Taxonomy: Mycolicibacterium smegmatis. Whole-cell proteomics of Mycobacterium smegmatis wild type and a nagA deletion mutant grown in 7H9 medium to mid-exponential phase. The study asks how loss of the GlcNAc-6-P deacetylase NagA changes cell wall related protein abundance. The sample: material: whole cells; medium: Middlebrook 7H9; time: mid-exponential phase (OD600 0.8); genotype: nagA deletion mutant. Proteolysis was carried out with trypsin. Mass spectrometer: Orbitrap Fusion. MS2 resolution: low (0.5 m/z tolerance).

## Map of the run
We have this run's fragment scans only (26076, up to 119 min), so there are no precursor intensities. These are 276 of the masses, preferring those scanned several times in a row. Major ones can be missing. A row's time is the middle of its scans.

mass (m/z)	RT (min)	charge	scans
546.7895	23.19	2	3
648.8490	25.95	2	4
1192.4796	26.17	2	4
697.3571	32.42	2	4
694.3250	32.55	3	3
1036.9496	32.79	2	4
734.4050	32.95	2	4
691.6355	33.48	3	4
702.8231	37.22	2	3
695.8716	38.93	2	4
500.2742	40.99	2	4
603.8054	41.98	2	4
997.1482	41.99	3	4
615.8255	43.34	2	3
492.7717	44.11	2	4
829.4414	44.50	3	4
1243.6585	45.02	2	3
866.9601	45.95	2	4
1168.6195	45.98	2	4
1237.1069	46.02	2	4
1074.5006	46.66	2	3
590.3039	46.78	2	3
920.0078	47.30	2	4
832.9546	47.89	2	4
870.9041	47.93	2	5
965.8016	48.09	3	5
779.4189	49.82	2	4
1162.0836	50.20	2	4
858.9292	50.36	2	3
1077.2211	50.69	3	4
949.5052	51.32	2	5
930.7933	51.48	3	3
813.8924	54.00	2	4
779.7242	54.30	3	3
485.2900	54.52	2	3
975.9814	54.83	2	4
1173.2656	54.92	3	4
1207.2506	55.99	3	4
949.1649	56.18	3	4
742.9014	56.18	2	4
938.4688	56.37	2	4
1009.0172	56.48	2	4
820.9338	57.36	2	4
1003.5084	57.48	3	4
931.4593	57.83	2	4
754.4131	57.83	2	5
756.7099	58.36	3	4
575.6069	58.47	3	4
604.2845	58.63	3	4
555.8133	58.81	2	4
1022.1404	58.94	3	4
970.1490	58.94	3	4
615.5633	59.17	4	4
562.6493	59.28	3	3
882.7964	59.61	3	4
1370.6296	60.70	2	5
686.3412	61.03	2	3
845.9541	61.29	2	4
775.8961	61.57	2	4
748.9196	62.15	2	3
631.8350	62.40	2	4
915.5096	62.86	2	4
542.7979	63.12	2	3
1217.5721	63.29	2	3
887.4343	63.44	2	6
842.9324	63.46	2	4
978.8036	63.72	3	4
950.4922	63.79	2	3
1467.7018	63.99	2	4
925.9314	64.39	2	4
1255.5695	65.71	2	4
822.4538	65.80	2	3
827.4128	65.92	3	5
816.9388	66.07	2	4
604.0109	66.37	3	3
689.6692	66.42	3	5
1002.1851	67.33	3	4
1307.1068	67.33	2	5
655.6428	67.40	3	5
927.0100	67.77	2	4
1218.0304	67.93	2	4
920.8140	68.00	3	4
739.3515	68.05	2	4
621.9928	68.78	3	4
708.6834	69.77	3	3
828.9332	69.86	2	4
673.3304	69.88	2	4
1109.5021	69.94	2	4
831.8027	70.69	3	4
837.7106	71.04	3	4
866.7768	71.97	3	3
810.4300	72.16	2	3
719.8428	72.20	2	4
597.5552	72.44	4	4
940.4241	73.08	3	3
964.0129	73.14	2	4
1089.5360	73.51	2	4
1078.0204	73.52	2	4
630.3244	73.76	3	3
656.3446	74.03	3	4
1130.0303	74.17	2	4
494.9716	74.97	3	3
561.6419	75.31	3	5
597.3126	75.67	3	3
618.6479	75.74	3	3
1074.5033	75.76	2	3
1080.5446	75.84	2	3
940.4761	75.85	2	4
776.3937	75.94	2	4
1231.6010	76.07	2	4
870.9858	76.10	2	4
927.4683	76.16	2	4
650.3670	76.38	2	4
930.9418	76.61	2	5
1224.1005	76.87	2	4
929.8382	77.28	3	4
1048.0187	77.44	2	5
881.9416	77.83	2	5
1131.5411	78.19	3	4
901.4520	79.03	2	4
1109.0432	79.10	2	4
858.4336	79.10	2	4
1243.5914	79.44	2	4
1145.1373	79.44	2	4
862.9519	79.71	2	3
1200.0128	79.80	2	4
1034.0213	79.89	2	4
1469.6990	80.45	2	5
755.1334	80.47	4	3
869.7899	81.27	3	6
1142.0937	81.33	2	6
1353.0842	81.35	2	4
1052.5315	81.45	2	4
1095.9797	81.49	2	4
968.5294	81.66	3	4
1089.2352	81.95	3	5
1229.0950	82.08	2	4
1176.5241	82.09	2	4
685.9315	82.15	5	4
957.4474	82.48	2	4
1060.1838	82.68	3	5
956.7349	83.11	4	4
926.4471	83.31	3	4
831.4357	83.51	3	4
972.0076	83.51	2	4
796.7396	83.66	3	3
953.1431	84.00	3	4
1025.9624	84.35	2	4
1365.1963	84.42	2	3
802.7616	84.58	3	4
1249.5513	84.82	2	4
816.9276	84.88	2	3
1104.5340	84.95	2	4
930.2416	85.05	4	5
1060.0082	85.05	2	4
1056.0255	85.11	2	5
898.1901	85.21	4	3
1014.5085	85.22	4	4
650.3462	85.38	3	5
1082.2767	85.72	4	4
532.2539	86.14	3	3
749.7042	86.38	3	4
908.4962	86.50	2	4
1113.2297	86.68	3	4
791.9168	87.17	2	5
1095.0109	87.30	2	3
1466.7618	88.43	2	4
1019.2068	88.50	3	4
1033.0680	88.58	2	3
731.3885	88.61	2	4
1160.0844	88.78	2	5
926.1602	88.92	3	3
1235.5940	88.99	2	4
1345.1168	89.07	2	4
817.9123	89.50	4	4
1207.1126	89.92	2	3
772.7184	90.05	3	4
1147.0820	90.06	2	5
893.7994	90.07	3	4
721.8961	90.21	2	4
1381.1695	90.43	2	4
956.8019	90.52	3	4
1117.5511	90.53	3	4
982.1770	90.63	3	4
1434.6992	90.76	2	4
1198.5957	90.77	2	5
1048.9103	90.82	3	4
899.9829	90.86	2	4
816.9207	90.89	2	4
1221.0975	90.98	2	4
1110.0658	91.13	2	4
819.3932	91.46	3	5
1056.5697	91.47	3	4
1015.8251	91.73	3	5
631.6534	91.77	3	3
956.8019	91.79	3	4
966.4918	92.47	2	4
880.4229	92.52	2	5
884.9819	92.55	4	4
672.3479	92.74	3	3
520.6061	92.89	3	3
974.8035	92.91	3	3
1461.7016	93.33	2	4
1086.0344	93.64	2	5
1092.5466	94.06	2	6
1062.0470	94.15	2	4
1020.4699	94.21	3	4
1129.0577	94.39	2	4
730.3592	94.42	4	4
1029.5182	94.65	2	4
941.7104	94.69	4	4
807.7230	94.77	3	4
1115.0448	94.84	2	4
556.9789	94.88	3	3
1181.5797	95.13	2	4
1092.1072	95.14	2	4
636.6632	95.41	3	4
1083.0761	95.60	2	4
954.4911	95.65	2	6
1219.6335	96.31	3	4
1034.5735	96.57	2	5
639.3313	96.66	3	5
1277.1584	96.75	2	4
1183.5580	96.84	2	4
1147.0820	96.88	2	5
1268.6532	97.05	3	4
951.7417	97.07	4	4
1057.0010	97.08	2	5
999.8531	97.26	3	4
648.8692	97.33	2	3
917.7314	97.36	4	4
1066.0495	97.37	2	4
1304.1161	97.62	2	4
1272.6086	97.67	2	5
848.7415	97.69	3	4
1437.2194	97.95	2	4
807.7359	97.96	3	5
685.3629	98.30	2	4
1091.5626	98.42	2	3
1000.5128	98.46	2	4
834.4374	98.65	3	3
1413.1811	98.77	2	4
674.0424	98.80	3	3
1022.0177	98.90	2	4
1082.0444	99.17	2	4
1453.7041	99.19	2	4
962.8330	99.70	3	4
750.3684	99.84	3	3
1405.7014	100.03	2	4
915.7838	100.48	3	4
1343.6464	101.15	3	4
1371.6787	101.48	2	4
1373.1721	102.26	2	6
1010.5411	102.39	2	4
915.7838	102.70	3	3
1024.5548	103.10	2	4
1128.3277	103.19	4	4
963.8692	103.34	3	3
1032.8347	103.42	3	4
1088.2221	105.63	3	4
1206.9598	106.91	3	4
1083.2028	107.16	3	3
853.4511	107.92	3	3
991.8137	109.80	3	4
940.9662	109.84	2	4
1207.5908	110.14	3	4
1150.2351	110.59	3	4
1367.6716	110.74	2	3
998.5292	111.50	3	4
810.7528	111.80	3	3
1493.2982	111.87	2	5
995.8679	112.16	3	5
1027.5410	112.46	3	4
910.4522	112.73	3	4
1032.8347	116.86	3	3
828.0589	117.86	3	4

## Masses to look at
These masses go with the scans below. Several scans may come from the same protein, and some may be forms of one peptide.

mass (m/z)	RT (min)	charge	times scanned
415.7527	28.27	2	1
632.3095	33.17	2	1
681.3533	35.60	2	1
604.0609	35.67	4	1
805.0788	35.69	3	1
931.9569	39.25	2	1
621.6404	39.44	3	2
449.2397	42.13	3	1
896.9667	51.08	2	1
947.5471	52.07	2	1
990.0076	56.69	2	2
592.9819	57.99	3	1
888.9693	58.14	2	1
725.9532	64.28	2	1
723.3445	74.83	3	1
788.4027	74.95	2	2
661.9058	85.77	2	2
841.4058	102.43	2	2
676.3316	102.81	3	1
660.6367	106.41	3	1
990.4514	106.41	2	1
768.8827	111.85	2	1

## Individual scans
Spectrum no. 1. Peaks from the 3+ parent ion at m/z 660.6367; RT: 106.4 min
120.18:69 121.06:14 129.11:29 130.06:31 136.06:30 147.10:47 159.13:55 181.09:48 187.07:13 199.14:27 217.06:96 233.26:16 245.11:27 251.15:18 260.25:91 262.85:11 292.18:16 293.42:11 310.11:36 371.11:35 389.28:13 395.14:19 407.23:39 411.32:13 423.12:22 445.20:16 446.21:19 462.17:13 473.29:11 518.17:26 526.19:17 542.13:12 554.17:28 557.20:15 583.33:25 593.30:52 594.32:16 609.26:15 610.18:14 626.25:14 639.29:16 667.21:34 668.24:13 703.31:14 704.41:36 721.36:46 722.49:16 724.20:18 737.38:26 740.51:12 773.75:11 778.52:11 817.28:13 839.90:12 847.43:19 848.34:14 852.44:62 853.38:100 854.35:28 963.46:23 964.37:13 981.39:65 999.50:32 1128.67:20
What each peak is:
m/z 147.10: y1
m/z 260.25: y2
m/z 407.23: y3
m/z 593.30: y4
m/z 721.36: y5
m/z 852.44: y6
m/z 999.50: y7
m/z 839.90: y13 2+
m/z 245.11: b2
m/z 554.17: b5
m/z 667.21: b6
m/z 724.20: b7
m/z 853.38: b8
m/z 981.39: b9
m/z 129.11: y1-H2O
m/z 389.28: y3-H2O
m/z 704.41: y5-NH3
m/z 778.52: b13-H2O 2+
m/z 217.06: a2
m/z 526.19: a5
m/z 639.29: a6
m/z 120.18: imm F
m/z 159.13: imm W
m/z 594.32: y4 iso1
m/z 668.24: b6 iso1
m/z 722.49: y5 iso1
m/z 854.35: b8 iso1
Ranked matches: {"DEGDHLGEQFMQWFLK": 0.99}

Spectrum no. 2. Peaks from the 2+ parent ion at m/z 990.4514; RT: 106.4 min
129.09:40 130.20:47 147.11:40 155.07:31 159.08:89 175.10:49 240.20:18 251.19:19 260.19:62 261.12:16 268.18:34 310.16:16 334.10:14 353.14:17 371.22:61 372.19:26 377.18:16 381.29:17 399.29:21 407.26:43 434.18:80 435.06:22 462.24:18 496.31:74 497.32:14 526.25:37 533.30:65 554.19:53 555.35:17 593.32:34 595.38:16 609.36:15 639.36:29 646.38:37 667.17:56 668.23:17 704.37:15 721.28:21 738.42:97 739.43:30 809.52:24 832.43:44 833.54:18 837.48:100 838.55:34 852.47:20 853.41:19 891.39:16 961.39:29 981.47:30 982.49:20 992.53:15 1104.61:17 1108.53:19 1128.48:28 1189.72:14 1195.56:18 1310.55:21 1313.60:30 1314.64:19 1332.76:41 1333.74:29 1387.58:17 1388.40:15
Same neutral mass as scan 1, in a different charge state and at about the same time. Shared peaks include scan 1's b5, b6, y1, y2, y3, y4, y5 and y6.
What each peak is:
m/z 147.11: y1
m/z 260.19: y2
m/z 407.26: y3
m/z 593.32: y4
m/z 721.28: y5
m/z 852.47: y6
m/z 1313.60: y10
m/z 554.19: b5
m/z 667.17: b6
m/z 1128.48: b10
m/z 1387.58: b12
m/z 129.09: y1-H2O
m/z 704.37: y5-NH3
m/z 639.36: a6
m/z 159.08: imm W
m/z 555.35: b5 iso1
m/z 668.23: b6 iso1
m/z 1314.64: y10 iso1
m/z 1388.40: b12 iso1
Ranked matches: {"DEGDHLGEQFMQWFLK": 0.99}

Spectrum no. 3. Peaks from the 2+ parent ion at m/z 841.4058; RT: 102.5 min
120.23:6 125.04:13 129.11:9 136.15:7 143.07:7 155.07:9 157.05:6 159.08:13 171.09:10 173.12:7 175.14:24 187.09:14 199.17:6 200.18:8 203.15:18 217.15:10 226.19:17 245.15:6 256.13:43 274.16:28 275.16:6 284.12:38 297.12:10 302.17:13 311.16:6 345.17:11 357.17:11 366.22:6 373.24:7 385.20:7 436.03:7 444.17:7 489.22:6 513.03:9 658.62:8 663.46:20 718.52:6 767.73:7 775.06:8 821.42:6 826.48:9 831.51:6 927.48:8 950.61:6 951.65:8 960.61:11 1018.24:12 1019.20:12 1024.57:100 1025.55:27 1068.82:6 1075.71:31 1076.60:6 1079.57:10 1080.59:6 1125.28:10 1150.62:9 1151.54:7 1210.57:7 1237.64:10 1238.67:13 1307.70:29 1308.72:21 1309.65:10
What each peak is:
m/z 175.14: y1
m/z 663.46: y5
m/z 826.48: y6
m/z 927.48: y7
m/z 1024.57: y8
m/z 513.03: y8 2+
m/z 1210.57: y9
m/z 1307.70: y10
m/z 187.09: b2
m/z 274.16: b3
m/z 157.05: y1-H2O
m/z 256.13: b3-H2O
m/z 357.17: b4-H2O
m/z 444.17: a5
m/z 120.23: imm F
m/z 136.15: imm Y
m/z 1025.55: y8 iso1
m/z 1308.72: y10 iso1
Ranked matches: {"ADSTPWPTYPLMFR": 0.99}

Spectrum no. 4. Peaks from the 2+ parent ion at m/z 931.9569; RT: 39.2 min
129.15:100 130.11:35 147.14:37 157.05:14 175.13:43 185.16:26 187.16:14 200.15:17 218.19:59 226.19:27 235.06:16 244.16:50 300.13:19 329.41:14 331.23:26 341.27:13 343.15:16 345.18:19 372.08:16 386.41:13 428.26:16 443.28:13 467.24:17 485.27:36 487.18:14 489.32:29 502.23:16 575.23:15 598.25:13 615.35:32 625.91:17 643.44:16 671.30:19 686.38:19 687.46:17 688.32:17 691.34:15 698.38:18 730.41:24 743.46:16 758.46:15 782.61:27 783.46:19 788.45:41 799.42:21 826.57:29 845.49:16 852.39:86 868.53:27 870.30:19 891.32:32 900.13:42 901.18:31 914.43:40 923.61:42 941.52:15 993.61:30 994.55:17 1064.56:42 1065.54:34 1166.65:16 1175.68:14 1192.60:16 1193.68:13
What each peak is:
m/z 147.14: y1
m/z 218.19: y2
m/z 331.23: y3
m/z 489.32: y5
m/z 691.34: y7
m/z 993.61: y10
m/z 1064.56: y11
m/z 1192.60: y12
m/z 782.61: y15 2+
m/z 185.16: b2
m/z 300.13: b3
m/z 428.26: b4
m/z 485.27: b5
m/z 671.30: b6
m/z 799.42: b7
m/z 941.52: b9
m/z 129.15: y1-H2O
m/z 200.15: y2-H2O
m/z 467.24: b5-H2O
m/z 852.39: b8-H2O
m/z 643.44: a6
m/z 994.55: y10 iso1
m/z 1065.54: y11 iso1
m/z 1193.68: y12 iso1
Ranked matches: {"LADKGWQAAC[Carbamidomethyl]ASDSALAK": 0.99}

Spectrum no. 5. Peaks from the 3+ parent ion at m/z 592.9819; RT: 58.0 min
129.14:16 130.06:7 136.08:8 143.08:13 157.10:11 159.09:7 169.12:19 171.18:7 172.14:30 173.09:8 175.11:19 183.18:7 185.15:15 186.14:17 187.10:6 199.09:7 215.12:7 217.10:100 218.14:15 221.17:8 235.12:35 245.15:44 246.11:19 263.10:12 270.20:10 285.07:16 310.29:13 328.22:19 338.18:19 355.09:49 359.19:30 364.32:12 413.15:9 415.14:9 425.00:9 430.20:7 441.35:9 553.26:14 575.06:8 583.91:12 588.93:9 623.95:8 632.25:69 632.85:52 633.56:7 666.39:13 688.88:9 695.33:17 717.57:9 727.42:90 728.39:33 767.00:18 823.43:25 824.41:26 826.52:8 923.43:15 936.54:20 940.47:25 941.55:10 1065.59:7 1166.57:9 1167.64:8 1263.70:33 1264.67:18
What each peak is:
m/z 175.11: y1
m/z 338.18: y2
m/z 695.33: y5
m/z 823.43: y6
m/z 936.54: y7
m/z 1065.59: y8
m/z 1166.57: y9
m/z 583.91: y9 2+
m/z 1263.70: y10
m/z 632.25: y10 2+
m/z 688.88: y11 2+
m/z 717.57: y12 2+
m/z 767.00: y13 2+
m/z 245.15: b2
m/z 157.10: y1-H2O
m/z 217.10: a2
m/z 136.08: imm Y
m/z 1167.64: y9 iso1
m/z 1264.67: y10 iso1
Ranked matches: {"MLVGIPTEIKNNEYR": 0.99}

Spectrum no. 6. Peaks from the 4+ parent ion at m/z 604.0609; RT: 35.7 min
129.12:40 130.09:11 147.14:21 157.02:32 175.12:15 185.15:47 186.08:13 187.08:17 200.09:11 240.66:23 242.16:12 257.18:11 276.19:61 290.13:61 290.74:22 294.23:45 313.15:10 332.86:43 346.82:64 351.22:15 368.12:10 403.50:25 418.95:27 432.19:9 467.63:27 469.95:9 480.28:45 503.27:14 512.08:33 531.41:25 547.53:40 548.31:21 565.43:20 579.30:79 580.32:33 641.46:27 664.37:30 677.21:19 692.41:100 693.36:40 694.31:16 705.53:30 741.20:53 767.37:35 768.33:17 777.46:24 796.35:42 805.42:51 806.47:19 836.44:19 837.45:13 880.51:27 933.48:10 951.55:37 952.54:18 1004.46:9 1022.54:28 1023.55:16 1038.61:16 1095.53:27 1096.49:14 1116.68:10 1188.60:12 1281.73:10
What each peak is:
m/z 147.14: y1
m/z 294.23: y2
m/z 565.43: y4
m/z 767.37: y6
m/z 880.51: y7
m/z 951.55: y8
m/z 1038.61: y9
m/z 1095.53: y10
m/z 1281.73: y12
m/z 641.46: y12 2+
m/z 677.21: y13 2+
m/z 705.53: y14 2+
m/z 741.20: y15 2+
m/z 351.22: b3
m/z 480.28: b4
m/z 240.66: b4 2+
m/z 579.30: b5
m/z 290.13: b5 2+
m/z 692.41: b6
m/z 346.82: b6 2+
m/z 403.50: b7 2+
m/z 1004.46: b9
m/z 503.27: b9 2+
m/z 531.41: b10 2+
m/z 512.08: b16 3+
m/z 276.19: y2-H2O
m/z 777.46: a7
m/z 129.12: a1 or y1-H2O
m/z 933.48: b8 or y8-H2O
m/z 580.32: b5 iso1
m/z 693.36: b6 iso1
m/z 768.33: y6 iso1
m/z 952.54: y8 iso1
m/z 1096.49: y10 iso1
Ranked matches: {"RGHEVIIQAGAGEGSAISDRDFK": 0.99}

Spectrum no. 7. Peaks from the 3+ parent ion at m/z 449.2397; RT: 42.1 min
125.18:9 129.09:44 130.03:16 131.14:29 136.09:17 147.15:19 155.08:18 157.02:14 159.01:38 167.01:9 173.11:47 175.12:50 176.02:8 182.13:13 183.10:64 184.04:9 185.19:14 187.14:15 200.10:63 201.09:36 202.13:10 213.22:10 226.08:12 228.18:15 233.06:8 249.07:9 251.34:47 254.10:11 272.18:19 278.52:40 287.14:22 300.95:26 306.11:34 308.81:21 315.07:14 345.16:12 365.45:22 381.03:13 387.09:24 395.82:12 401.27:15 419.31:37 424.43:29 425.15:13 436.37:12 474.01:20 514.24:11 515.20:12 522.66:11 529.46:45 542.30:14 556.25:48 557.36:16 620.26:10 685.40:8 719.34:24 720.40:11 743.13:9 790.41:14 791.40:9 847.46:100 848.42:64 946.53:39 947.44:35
What each peak is:
m/z 175.12: y1
m/z 306.11: y2
m/z 419.31: y3
m/z 719.34: y5
m/z 847.46: y7
m/z 424.43: y7 2+
m/z 946.53: y8
m/z 474.01: y8 2+
m/z 272.18: b3
m/z 183.10: b2-H2O
m/z 254.10: b3-H2O
m/z 173.11: a2
m/z 395.82: y6 2+ or b8 2+
m/z 556.25: y4 or b6
m/z 790.41: y6 or b8
m/z 136.09: imm Y
m/z 720.40: y5 iso1
m/z 848.42: y7 iso1
Ranked matches: {"LSAQVGAYHLMR": 0.99}

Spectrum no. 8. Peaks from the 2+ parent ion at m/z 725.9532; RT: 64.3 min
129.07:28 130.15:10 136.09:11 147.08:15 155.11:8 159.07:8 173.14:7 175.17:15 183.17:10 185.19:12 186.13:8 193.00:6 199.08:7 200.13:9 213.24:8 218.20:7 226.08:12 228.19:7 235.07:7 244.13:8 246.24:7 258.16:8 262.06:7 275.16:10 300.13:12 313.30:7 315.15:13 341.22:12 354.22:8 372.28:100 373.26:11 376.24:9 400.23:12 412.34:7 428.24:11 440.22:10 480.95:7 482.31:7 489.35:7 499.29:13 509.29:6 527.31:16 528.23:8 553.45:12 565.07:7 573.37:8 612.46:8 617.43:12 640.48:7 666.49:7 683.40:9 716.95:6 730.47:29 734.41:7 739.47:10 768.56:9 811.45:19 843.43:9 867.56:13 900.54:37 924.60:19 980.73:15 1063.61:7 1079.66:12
What each peak is:
m/z 147.08: y1
m/z 218.20: y2
m/z 275.16: y3
m/z 372.28: y4
m/z 683.40: y7
m/z 811.45: y9
m/z 924.60: y10
m/z 200.13: b2
m/z 315.15: b3
m/z 428.24: b4
m/z 527.31: b5
m/z 640.48: b6
m/z 768.56: b8
m/z 867.56: b9
m/z 980.73: b10
m/z 1079.66: b11
m/z 129.07: y1-H2O
m/z 258.16: y3-NH3
m/z 354.22: y4-H2O
m/z 666.49: y7-NH3
m/z 183.17: b2-NH3
m/z 509.29: b5-H2O
m/z 400.23: a4
m/z 499.29: a5
m/z 612.46: a6
m/z 617.43: b13 2+ or y13-H2O 2+
m/z 716.95: precursor-H2O 2+
m/z 373.26: y4 iso1
Ranked matches: {"KADLVIGAVLVPGAK": 0.99}

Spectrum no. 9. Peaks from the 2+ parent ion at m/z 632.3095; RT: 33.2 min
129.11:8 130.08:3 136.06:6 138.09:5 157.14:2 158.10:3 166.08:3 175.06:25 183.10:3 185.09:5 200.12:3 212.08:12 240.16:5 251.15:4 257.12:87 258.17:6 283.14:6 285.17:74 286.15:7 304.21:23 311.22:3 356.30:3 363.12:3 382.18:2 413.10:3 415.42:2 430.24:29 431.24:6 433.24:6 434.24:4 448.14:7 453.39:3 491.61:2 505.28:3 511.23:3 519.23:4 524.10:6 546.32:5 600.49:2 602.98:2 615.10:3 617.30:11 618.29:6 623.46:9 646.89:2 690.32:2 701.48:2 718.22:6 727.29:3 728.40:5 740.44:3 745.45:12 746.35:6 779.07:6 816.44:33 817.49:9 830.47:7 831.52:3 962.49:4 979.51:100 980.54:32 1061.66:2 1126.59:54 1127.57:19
What each peak is:
m/z 175.06: y1
m/z 304.21: y2
m/z 433.24: y3
m/z 546.32: y4
m/z 617.30: y5
m/z 745.45: y6
m/z 816.44: y7
m/z 979.51: y8
m/z 1126.59: y9
m/z 285.17: b2
m/z 448.14: b3
m/z 519.23: b4
m/z 718.22: b6
m/z 157.14: y1-H2O
m/z 158.10: y1-NH3
m/z 728.40: y6-NH3
m/z 962.49: y8-NH3
m/z 430.24: b3-H2O
m/z 257.12: a2
m/z 690.32: a6
m/z 623.46: precursor-H2O 2+
m/z 136.06: imm Y
m/z 431.24: b3-H2O iso1
m/z 618.29: y5 iso1
m/z 746.35: y6 iso1
m/z 817.49: y7 iso1
m/z 980.54: y8 iso1
m/z 1127.57: y9 iso1
Ranked matches: {"HFYAQALEER": 0.99}

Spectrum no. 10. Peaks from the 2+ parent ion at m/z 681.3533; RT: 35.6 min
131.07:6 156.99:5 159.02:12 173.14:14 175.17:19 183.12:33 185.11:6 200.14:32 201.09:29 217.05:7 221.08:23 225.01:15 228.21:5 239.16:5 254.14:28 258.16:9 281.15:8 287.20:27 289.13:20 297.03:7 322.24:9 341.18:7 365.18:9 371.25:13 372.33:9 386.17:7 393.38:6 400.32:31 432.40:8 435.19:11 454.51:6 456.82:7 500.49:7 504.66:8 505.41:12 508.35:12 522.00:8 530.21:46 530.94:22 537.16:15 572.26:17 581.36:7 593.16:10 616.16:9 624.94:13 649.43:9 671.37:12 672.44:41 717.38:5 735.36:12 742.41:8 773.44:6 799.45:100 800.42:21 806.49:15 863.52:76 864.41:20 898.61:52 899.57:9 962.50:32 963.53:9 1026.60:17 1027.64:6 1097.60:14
Against scan 7, this peptide measures about 15.99 Da heavier. Shared peaks include scan 7's y1. Moved by the same mass, divided by the ion's charge: that scan's y2 to 322.24, y3 to 435.19, y5 to 735.36, y7 to 863.52, y7 2+ to 432.40.
What each peak is:
m/z 175.17: y1
m/z 322.24: y2
m/z 435.19: y3
m/z 572.26: y4
m/z 735.36: y5
m/z 806.49: y6
m/z 863.52: y7
m/z 432.40: y7 2+
m/z 962.50: y8
m/z 581.36: y10 2+
m/z 624.94: y11 2+
m/z 400.32: b4
m/z 717.38: y5-H2O
m/z 183.12: b2-H2O
m/z 254.14: b3-H2O
m/z 773.44: b8-NH3
m/z 173.14: a2
m/z 672.44: precursor-H2O 2+
m/z 864.41: y7 iso1
m/z 963.53: y8 iso1
Ranked matches: {"LSAQVGAYHLM[Oxidation]R": 0.99}

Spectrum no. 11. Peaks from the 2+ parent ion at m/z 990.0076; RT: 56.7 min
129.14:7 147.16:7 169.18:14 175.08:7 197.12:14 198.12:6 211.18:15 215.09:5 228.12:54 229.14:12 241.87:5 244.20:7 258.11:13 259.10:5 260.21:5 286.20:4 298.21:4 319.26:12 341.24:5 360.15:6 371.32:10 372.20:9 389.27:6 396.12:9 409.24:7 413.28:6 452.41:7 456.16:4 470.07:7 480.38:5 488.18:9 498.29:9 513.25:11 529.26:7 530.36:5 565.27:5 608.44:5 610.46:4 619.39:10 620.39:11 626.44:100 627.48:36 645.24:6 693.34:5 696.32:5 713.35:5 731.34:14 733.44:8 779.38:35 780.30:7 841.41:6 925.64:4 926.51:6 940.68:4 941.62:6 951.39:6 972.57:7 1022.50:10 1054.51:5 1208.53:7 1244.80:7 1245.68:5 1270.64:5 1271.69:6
What each peak is:
m/z 147.16: y1
m/z 319.26: y3
m/z 529.26: y5
m/z 626.44: y6
m/z 1270.64: y12
m/z 940.68: y18 2+
m/z 228.12: b2
m/z 341.24: b3
m/z 513.25: b5
m/z 610.46: b6
m/z 129.14: y1-H2O
m/z 608.44: y6-H2O
m/z 211.18: b2-NH3
m/z 1208.53: b12-NH3
m/z 627.48: y6 iso1
Ranked matches: {"VQLGDPVTDENGQPPITAK": 0.99}

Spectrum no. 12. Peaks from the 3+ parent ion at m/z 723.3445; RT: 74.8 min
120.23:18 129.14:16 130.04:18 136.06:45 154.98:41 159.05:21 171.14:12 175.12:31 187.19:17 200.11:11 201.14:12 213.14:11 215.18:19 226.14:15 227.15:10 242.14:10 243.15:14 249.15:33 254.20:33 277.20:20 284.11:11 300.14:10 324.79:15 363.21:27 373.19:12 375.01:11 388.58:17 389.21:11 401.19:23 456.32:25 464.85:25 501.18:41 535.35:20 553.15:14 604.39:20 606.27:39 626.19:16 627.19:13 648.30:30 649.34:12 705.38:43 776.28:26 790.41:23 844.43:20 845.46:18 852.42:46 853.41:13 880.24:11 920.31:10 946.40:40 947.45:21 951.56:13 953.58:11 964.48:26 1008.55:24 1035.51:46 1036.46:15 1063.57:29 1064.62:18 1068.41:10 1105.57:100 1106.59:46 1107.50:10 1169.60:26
What each peak is:
m/z 175.12: y1
m/z 363.21: y3
m/z 535.35: y5
m/z 606.27: y6
m/z 705.38: y7
m/z 852.42: y8
m/z 951.56: y9
m/z 1008.55: y10
m/z 1105.57: y11
m/z 501.18: b4
m/z 648.30: b5
m/z 324.79: b5 2+
m/z 776.28: b6
m/z 964.48: b8
m/z 1063.57: b9
m/z 215.18: y2-NH3
m/z 254.20: b2-H2O
m/z 946.40: b8-H2O
m/z 129.14: a1
m/z 1035.51: a9
m/z 120.23: imm F
m/z 649.34: b5 iso1
m/z 853.41: y8 iso1
m/z 1064.62: b9 iso1
m/z 1106.59: y11 iso1
Ranked matches: {"RDDNFQTSVPGVFVAGDMGR": 0.99}

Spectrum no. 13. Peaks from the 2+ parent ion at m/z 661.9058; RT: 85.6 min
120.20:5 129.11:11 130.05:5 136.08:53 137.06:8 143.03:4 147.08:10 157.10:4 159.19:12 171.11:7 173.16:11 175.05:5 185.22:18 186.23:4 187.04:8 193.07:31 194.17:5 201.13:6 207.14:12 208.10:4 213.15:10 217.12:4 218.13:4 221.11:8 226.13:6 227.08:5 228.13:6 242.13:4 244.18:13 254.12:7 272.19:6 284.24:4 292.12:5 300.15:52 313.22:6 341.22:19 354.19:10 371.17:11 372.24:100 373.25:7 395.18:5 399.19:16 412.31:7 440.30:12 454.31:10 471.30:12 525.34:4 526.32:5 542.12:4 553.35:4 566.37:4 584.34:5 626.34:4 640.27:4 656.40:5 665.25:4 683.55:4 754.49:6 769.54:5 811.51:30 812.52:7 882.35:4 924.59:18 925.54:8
Against scan 8, this peptide measures about 128.09 Da lighter. Shared peaks include scan 8's y1, y2, y4, y7, y9 and y10. Shifted by that mass: that scan's b3 to 187.04 (b2 here), b4 to 300.15 (b3 here), b5 to 399.19 (b4 here), b8 to 640.27 (b7 here).
What each peak is:
m/z 147.08: y1
m/z 218.13: y2
m/z 372.24: y4
m/z 471.30: y5
m/z 584.34: y6
m/z 683.55: y7
m/z 754.49: y8
m/z 811.51: y9
m/z 924.59: y10
m/z 626.34: y13 2+
m/z 187.04: b2
m/z 300.15: b3
m/z 399.19: b4
m/z 640.27: b7
m/z 129.11: y1-H2O
m/z 201.13: y2-NH3
m/z 354.19: y4-H2O
m/z 454.31: y5-NH3
m/z 566.37: y6-H2O
m/z 159.19: a2
m/z 272.19: a3
m/z 371.17: a4
m/z 373.25: y4 iso1
m/z 812.52: y9 iso1
m/z 925.54: y10 iso1
Ranked matches: {"ADLVIGAVLVPGAK": 0.99}

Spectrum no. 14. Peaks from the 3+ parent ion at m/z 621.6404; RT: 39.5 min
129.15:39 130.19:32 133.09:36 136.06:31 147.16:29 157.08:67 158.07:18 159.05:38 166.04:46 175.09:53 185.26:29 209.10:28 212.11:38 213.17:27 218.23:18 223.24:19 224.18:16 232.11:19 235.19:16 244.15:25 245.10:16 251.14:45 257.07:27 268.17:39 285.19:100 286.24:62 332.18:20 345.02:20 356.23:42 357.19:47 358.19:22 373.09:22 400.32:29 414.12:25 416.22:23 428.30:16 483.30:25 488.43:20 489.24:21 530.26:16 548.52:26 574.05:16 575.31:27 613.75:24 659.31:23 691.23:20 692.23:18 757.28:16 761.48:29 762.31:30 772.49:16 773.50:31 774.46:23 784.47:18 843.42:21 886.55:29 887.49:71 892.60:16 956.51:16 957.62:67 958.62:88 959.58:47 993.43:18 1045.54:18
Same neutral mass as scan 4, at another charge and at about the same time. The peaks in common include that scan's b2, b4, y1, y2, y5, y7 and y10.
What each peak is:
m/z 147.16: y1
m/z 218.23: y2
m/z 489.24: y5
m/z 691.23: y7
m/z 762.31: y8
m/z 993.43: y10
m/z 185.26: b2
m/z 428.30: b4
m/z 129.15: y1-H2O
m/z 157.08: a2
m/z 400.32: b7 2+ or a4
m/z 159.05: imm W
Ranked matches: {"LADKGWQAAC[Carbamidomethyl]ASDSALAK": 0.99}

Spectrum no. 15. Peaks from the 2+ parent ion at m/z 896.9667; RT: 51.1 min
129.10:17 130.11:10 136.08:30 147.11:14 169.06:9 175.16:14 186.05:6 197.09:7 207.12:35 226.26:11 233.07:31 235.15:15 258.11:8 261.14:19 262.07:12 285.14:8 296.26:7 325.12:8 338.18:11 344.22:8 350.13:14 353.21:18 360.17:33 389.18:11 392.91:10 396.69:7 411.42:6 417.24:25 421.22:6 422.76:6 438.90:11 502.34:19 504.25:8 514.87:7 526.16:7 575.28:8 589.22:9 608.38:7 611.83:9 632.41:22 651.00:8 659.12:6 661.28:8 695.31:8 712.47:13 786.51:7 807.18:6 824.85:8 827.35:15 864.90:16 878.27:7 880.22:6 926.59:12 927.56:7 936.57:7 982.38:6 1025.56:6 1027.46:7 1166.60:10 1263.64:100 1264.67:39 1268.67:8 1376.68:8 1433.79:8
Relative to scan 5, the neutral mass is about 15.99 Da heavier. The peaks in common include that scan's y1, y2, y5, y7, y9, y10 and y10 2+. Moved by the same mass: scan 5's b2 to 261.14.
What each peak is:
m/z 175.16: y1
m/z 338.18: y2
m/z 695.31: y5
m/z 936.57: y7
m/z 1166.60: y9
m/z 1263.64: y10
m/z 632.41: y10 2+
m/z 1376.68: y11
m/z 1433.79: y12
m/z 261.14: b2
m/z 360.17: b3
m/z 417.24: b4
m/z 233.07: a2
m/z 389.18: a4
m/z 502.34: a5
m/z 136.08: imm Y
m/z 1264.67: y10 iso1
Ranked matches: {"M[Oxidation]LVGIPTEIKNNEYR": 0.99}

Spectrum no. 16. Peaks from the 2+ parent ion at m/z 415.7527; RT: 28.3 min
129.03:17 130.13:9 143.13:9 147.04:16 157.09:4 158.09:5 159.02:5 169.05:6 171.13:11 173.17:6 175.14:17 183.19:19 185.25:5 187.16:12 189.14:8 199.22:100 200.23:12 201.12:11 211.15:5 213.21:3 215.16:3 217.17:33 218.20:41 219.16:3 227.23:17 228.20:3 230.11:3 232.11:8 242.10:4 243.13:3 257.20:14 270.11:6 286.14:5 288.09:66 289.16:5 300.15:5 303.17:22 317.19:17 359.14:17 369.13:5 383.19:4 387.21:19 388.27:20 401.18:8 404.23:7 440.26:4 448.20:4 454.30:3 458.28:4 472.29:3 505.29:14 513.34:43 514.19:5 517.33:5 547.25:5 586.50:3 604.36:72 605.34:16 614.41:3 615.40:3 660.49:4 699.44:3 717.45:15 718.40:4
What each peak is:
m/z 147.04: y1
m/z 218.20: y2
m/z 317.19: y3
m/z 388.27: y4
m/z 517.33: y5
m/z 604.36: y6
m/z 717.45: y7
m/z 359.14: y7 2+
m/z 227.23: b2
m/z 129.03: y1-H2O
m/z 699.44: y7-H2O
m/z 199.22: a2
m/z 286.14: a3
m/z 605.34: y6 iso1
m/z 718.40: y7 iso1
Ranked matches: {"LLSEAVAK": 0.99}

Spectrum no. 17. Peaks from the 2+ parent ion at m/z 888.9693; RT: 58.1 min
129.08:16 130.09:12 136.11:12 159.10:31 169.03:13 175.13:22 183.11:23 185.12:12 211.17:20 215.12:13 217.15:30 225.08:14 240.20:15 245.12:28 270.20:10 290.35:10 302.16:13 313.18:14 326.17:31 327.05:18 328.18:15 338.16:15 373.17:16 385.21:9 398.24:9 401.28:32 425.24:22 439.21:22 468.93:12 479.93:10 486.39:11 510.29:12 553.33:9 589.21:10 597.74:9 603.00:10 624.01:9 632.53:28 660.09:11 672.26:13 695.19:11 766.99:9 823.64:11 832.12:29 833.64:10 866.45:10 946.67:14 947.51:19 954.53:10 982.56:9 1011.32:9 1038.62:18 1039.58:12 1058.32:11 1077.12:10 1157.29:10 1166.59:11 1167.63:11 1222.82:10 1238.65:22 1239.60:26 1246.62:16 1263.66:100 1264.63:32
The same neutral mass as scan 5, at another charge and at about the same time. The peaks in common include that scan's b2, y1, y2, y5, y9, y10, y10 2+ and y13 2+.
What each peak is:
m/z 175.13: y1
m/z 338.16: y2
m/z 695.19: y5
m/z 468.93: y7 2+
m/z 1166.59: y9
m/z 1263.66: y10
m/z 632.53: y10 2+
m/z 766.99: y13 2+
m/z 823.64: y14 2+
m/z 245.12: b2
m/z 401.28: b4
m/z 954.53: b9
m/z 1246.62: y10-NH3
m/z 326.17: b3-H2O
m/z 217.15: a2
m/z 373.17: a4
m/z 486.39: a5
m/z 136.11: imm Y
m/z 1264.63: y10 iso1
Ranked matches: {"MLVGIPTEIKNNEYR": 0.99}

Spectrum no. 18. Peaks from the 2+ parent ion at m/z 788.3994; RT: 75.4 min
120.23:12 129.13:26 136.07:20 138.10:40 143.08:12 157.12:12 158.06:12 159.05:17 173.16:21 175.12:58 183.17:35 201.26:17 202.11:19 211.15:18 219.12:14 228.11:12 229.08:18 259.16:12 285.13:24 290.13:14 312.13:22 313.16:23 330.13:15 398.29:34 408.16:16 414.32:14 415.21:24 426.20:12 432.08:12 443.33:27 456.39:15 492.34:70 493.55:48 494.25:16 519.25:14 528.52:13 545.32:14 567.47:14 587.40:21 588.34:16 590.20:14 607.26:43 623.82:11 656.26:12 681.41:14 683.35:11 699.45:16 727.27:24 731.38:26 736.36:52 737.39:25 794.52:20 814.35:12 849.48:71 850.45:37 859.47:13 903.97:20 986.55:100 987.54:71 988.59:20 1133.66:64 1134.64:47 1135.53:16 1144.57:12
What each peak is:
m/z 175.12: y1
m/z 492.34: y4
m/z 607.26: y5
m/z 736.36: y6
m/z 849.48: y7
m/z 986.55: y8
m/z 1133.66: y9
m/z 567.47: y9 2+
m/z 129.13: b2
m/z 330.13: b4
m/z 443.33: b5
m/z 727.27: b7
m/z 157.12: y1-H2O
m/z 228.11: y2-H2O
m/z 312.13: b4-H2O
m/z 313.16: b4-NH3
m/z 426.20: b5-NH3
m/z 415.21: a5
m/z 120.23: imm F
m/z 737.39: y6 iso1
m/z 850.45: y7 iso1
m/z 987.54: y8 iso1
m/z 1134.64: y9 iso1
Ranked matches: {"AGSNLFHIEDFVAR": 0.99}

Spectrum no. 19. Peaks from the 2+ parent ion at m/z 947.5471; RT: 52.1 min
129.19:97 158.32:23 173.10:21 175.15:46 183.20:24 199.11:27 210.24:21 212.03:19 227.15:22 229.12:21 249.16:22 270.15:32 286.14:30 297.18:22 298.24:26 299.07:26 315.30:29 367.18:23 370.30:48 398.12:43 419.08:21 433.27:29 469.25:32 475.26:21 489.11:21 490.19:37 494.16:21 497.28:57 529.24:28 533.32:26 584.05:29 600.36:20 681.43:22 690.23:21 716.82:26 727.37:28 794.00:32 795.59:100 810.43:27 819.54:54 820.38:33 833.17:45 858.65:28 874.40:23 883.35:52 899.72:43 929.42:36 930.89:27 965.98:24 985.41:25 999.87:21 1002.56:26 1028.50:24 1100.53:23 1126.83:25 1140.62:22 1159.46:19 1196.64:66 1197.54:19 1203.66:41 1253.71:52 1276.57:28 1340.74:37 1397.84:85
What each peak is:
m/z 175.15: y1
m/z 858.65: y8
m/z 1028.50: y10
m/z 1196.64: y12
m/z 1253.71: y13
m/z 1340.74: y14
m/z 1397.84: y15
m/z 883.35: y19 2+
m/z 299.07: b3
m/z 398.12: b4
m/z 497.28: b5
m/z 795.59: b9
m/z 210.24: b2-H2O
m/z 681.43: b8-NH3
m/z 370.30: a4
m/z 1197.54: y12 iso1
Ranked matches: {"KVAVVGSGPAGLAAAQQLTR": 0.99}

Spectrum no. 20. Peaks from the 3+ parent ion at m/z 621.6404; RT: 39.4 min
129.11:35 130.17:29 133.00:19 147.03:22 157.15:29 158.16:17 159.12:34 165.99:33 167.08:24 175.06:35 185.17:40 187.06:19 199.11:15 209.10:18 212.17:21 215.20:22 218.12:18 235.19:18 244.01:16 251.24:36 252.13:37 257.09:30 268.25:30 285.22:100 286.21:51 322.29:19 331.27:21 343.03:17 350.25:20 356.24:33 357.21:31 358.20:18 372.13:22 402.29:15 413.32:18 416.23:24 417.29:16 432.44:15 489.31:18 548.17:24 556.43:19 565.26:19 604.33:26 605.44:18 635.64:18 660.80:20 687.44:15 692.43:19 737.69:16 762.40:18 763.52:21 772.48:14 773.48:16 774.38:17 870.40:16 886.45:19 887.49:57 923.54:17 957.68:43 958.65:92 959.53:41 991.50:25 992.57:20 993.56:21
The same precursor as scan 14 and at about the same time. Shared peaks include scan 14's b2, y1, y2, y5, y8 and y10.
What each peak is:
m/z 147.03: y1
m/z 218.12: y2
m/z 331.27: y3
m/z 402.29: y4
m/z 489.31: y5
m/z 604.33: y6
m/z 762.40: y8
m/z 993.56: y10
m/z 185.17: b2
m/z 870.40: b8
m/z 129.11: y1-H2O
m/z 157.15: a2
m/z 159.12: imm W
Ranked matches: {"LADKGWQAAC[Carbamidomethyl]ASDSALAK": 0.99}

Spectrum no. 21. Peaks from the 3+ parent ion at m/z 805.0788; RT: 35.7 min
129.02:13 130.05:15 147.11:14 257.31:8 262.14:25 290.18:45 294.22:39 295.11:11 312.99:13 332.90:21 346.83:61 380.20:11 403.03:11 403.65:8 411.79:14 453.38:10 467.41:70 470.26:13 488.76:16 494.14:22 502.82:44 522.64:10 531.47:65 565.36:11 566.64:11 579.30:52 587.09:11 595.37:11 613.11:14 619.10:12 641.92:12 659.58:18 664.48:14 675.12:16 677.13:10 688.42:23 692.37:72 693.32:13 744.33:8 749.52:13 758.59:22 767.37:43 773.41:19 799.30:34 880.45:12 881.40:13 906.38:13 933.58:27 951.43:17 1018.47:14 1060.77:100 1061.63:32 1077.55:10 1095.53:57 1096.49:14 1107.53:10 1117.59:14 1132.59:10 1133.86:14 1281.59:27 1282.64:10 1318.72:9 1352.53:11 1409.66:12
The same neutral mass as scan 6, at another charge and at about the same time. The peaks in common include scan 6's y2, y4, y6, y7, y8, y10, y12 and y13 2+.
What each peak is:
m/z 147.11: y1
m/z 294.22: y2
m/z 565.36: y4
m/z 767.37: y6
m/z 880.45: y7
m/z 951.43: y8
m/z 1095.53: y10
m/z 613.11: y11 2+
m/z 1281.59: y12
m/z 1352.53: y13
m/z 677.13: y13 2+
m/z 1409.66: y14
m/z 579.30: b5
m/z 290.18: b5 2+
m/z 692.37: b6
m/z 346.83: b6 2+
m/z 933.58: b8
m/z 467.41: b8 2+
m/z 502.82: b9 2+
m/z 531.47: b10 2+
m/z 1132.59: b11
m/z 595.37: b12 2+
m/z 1318.72: b13
m/z 1060.77: b21 2+
m/z 130.05: y1-NH3
m/z 1077.55: y10-H2O
m/z 758.59: b16-H2O 2+
m/z 129.02: a1 or y1-H2O
m/z 688.42: b14 2+ or y20 3+
m/z 799.30: precursor-H2O 3+
m/z 693.32: b6 iso1
m/z 1096.49: y10 iso1
m/z 1282.64: y12 iso1
Ranked matches: {"RGHEVIIQAGAGEGSAISDRDFK": 0.99}

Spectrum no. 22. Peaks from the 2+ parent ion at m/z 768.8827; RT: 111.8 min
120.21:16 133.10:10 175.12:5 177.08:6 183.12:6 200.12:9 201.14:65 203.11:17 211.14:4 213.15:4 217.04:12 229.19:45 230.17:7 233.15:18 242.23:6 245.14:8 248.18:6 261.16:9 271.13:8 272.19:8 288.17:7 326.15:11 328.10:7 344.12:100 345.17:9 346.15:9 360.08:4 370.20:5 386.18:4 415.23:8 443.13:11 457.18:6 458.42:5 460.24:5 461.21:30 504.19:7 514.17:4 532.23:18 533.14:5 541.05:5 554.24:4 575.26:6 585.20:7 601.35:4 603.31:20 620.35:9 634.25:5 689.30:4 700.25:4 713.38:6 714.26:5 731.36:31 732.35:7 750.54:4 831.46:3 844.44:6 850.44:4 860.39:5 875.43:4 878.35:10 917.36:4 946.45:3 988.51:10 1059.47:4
What each peak is:
m/z 203.11: y2
m/z 620.35: y6
m/z 229.19: b2
m/z 344.12: b3
m/z 457.18: b4
m/z 554.24: b5
m/z 917.36: b8
m/z 988.51: b9
m/z 1059.47: b10
m/z 460.24: y4-H2O
m/z 461.21: y4-NH3
m/z 532.23: y5-NH3
m/z 603.31: y6-NH3
m/z 211.14: b2-H2O
m/z 326.15: b3-H2O
m/z 201.14: a2
m/z 120.21: imm F
m/z 533.14: y5-NH3 iso1
Ranked matches: {"DLDLPFTDAAQFLA": 0.99}

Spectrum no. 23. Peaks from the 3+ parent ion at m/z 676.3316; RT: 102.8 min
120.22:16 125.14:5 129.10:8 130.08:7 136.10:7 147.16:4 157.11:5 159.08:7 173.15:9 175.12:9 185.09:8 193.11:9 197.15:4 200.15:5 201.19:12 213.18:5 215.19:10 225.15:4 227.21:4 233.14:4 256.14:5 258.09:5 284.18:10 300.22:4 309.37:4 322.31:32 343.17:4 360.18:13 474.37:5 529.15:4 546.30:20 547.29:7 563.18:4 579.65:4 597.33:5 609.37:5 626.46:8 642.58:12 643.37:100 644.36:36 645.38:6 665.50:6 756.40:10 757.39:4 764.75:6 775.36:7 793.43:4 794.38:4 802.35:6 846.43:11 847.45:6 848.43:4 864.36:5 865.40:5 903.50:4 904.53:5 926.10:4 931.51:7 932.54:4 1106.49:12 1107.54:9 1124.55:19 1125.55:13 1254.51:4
What each peak is:
m/z 175.12: y1
m/z 360.18: y3
m/z 546.30: y4
m/z 643.37: y5
m/z 322.31: y5 2+
m/z 756.40: y6
m/z 903.50: y7
m/z 793.43: b7
m/z 864.36: b8
m/z 1124.55: b10
m/z 157.11: y1-H2O
m/z 343.17: y3-NH3
m/z 225.15: b2-H2O
m/z 775.36: b7-H2O
m/z 846.43: b8-H2O
m/z 1106.49: b10-H2O
m/z 1254.51: b11-NH3
m/z 215.19: a2
m/z 120.22: imm F
m/z 159.08: imm W
m/z 547.29: y4 iso1
m/z 644.36: y5 iso1
m/z 757.39: y6 iso1
m/z 1107.54: b10-H2O iso1
m/z 1125.55: b10 iso1
Ranked matches: {"ELDGIHQAMEFLPWANR": 0.99}

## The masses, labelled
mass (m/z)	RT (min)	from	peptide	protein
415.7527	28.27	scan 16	LLSEAVAK	ald
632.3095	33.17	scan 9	HFYAQALEER	bfrB
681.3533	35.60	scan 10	LSAQVGAYHLM[Oxidation]R	ald
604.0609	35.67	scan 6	RGHEVIIQAGAGEGSAISDRDFK	ald
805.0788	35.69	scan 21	RGHEVIIQAGAGEGSAISDRDFK	ald
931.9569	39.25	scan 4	LADKGWQAAC[Carbamidomethyl]ASDSALAK	ald
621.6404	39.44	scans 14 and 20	LADKGWQAAC[Carbamidomethyl]ASDSALAK	ald
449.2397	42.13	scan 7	LSAQVGAYHLMR	ald
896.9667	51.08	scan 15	M[Oxidation]LVGIPTEIKNNEYR	ald
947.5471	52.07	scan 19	KVAVVGSGPAGLAAAQQLTR	Glutamate synthase, small subunit (A0R683)
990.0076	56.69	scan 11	VQLGDPVTDENGQPPITAK	Glutamate synthase, small subunit (A0R683)
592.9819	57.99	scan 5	MLVGIPTEIKNNEYR	ald
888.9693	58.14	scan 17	MLVGIPTEIKNNEYR	ald
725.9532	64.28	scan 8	KADLVIGAVLVPGAK	ald
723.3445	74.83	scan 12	RDDNFQTSVPGVFVAGDMGR	Glutamate synthase, small subunit (A0R683)
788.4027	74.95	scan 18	AGSNLFHIEDFVAR	bfrB
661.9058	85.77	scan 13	ADLVIGAVLVPGAK	ald
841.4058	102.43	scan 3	ADSTPWPTYPLMFR	Glutamate synthase, small subunit (A0R683)
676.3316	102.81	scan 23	ELDGIHQAMEFLPWANR	Glutamate synthase, small subunit (A0R683)
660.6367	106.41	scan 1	DEGDHLGEQFMQWFLK	bfrB
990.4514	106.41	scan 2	DEGDHLGEQFMQWFLK	bfrB
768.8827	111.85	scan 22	DLDLPFTDAAQFLA	ald

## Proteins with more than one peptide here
- Scans 1, 2, 9 and 18: 3 peptides of Ferritin BfrB (bfrB, A0R647). These scans cover residues 47-56, 115-130 and 149-162 of its 181 residues.
- Scans 3, 11, 12, 19 and 23: 5 peptides of Glutamate synthase, small subunit (MSMEG_6458, A0R683). These scans cover residues 146-165, 251-286, 328-341 and 428-447 of its 488 residues.
- Scans 4, 5, 6, 7, 8, 10, 13, 14, 15, 16, 17, 20, 21 and 22: 8 peptides of Alanine dehydrogenase (ald, A0QVQ8). These scans cover residues 1-15, 29-51, 140-151, 231-245, 324-341 and 350-371 of its 371 residues.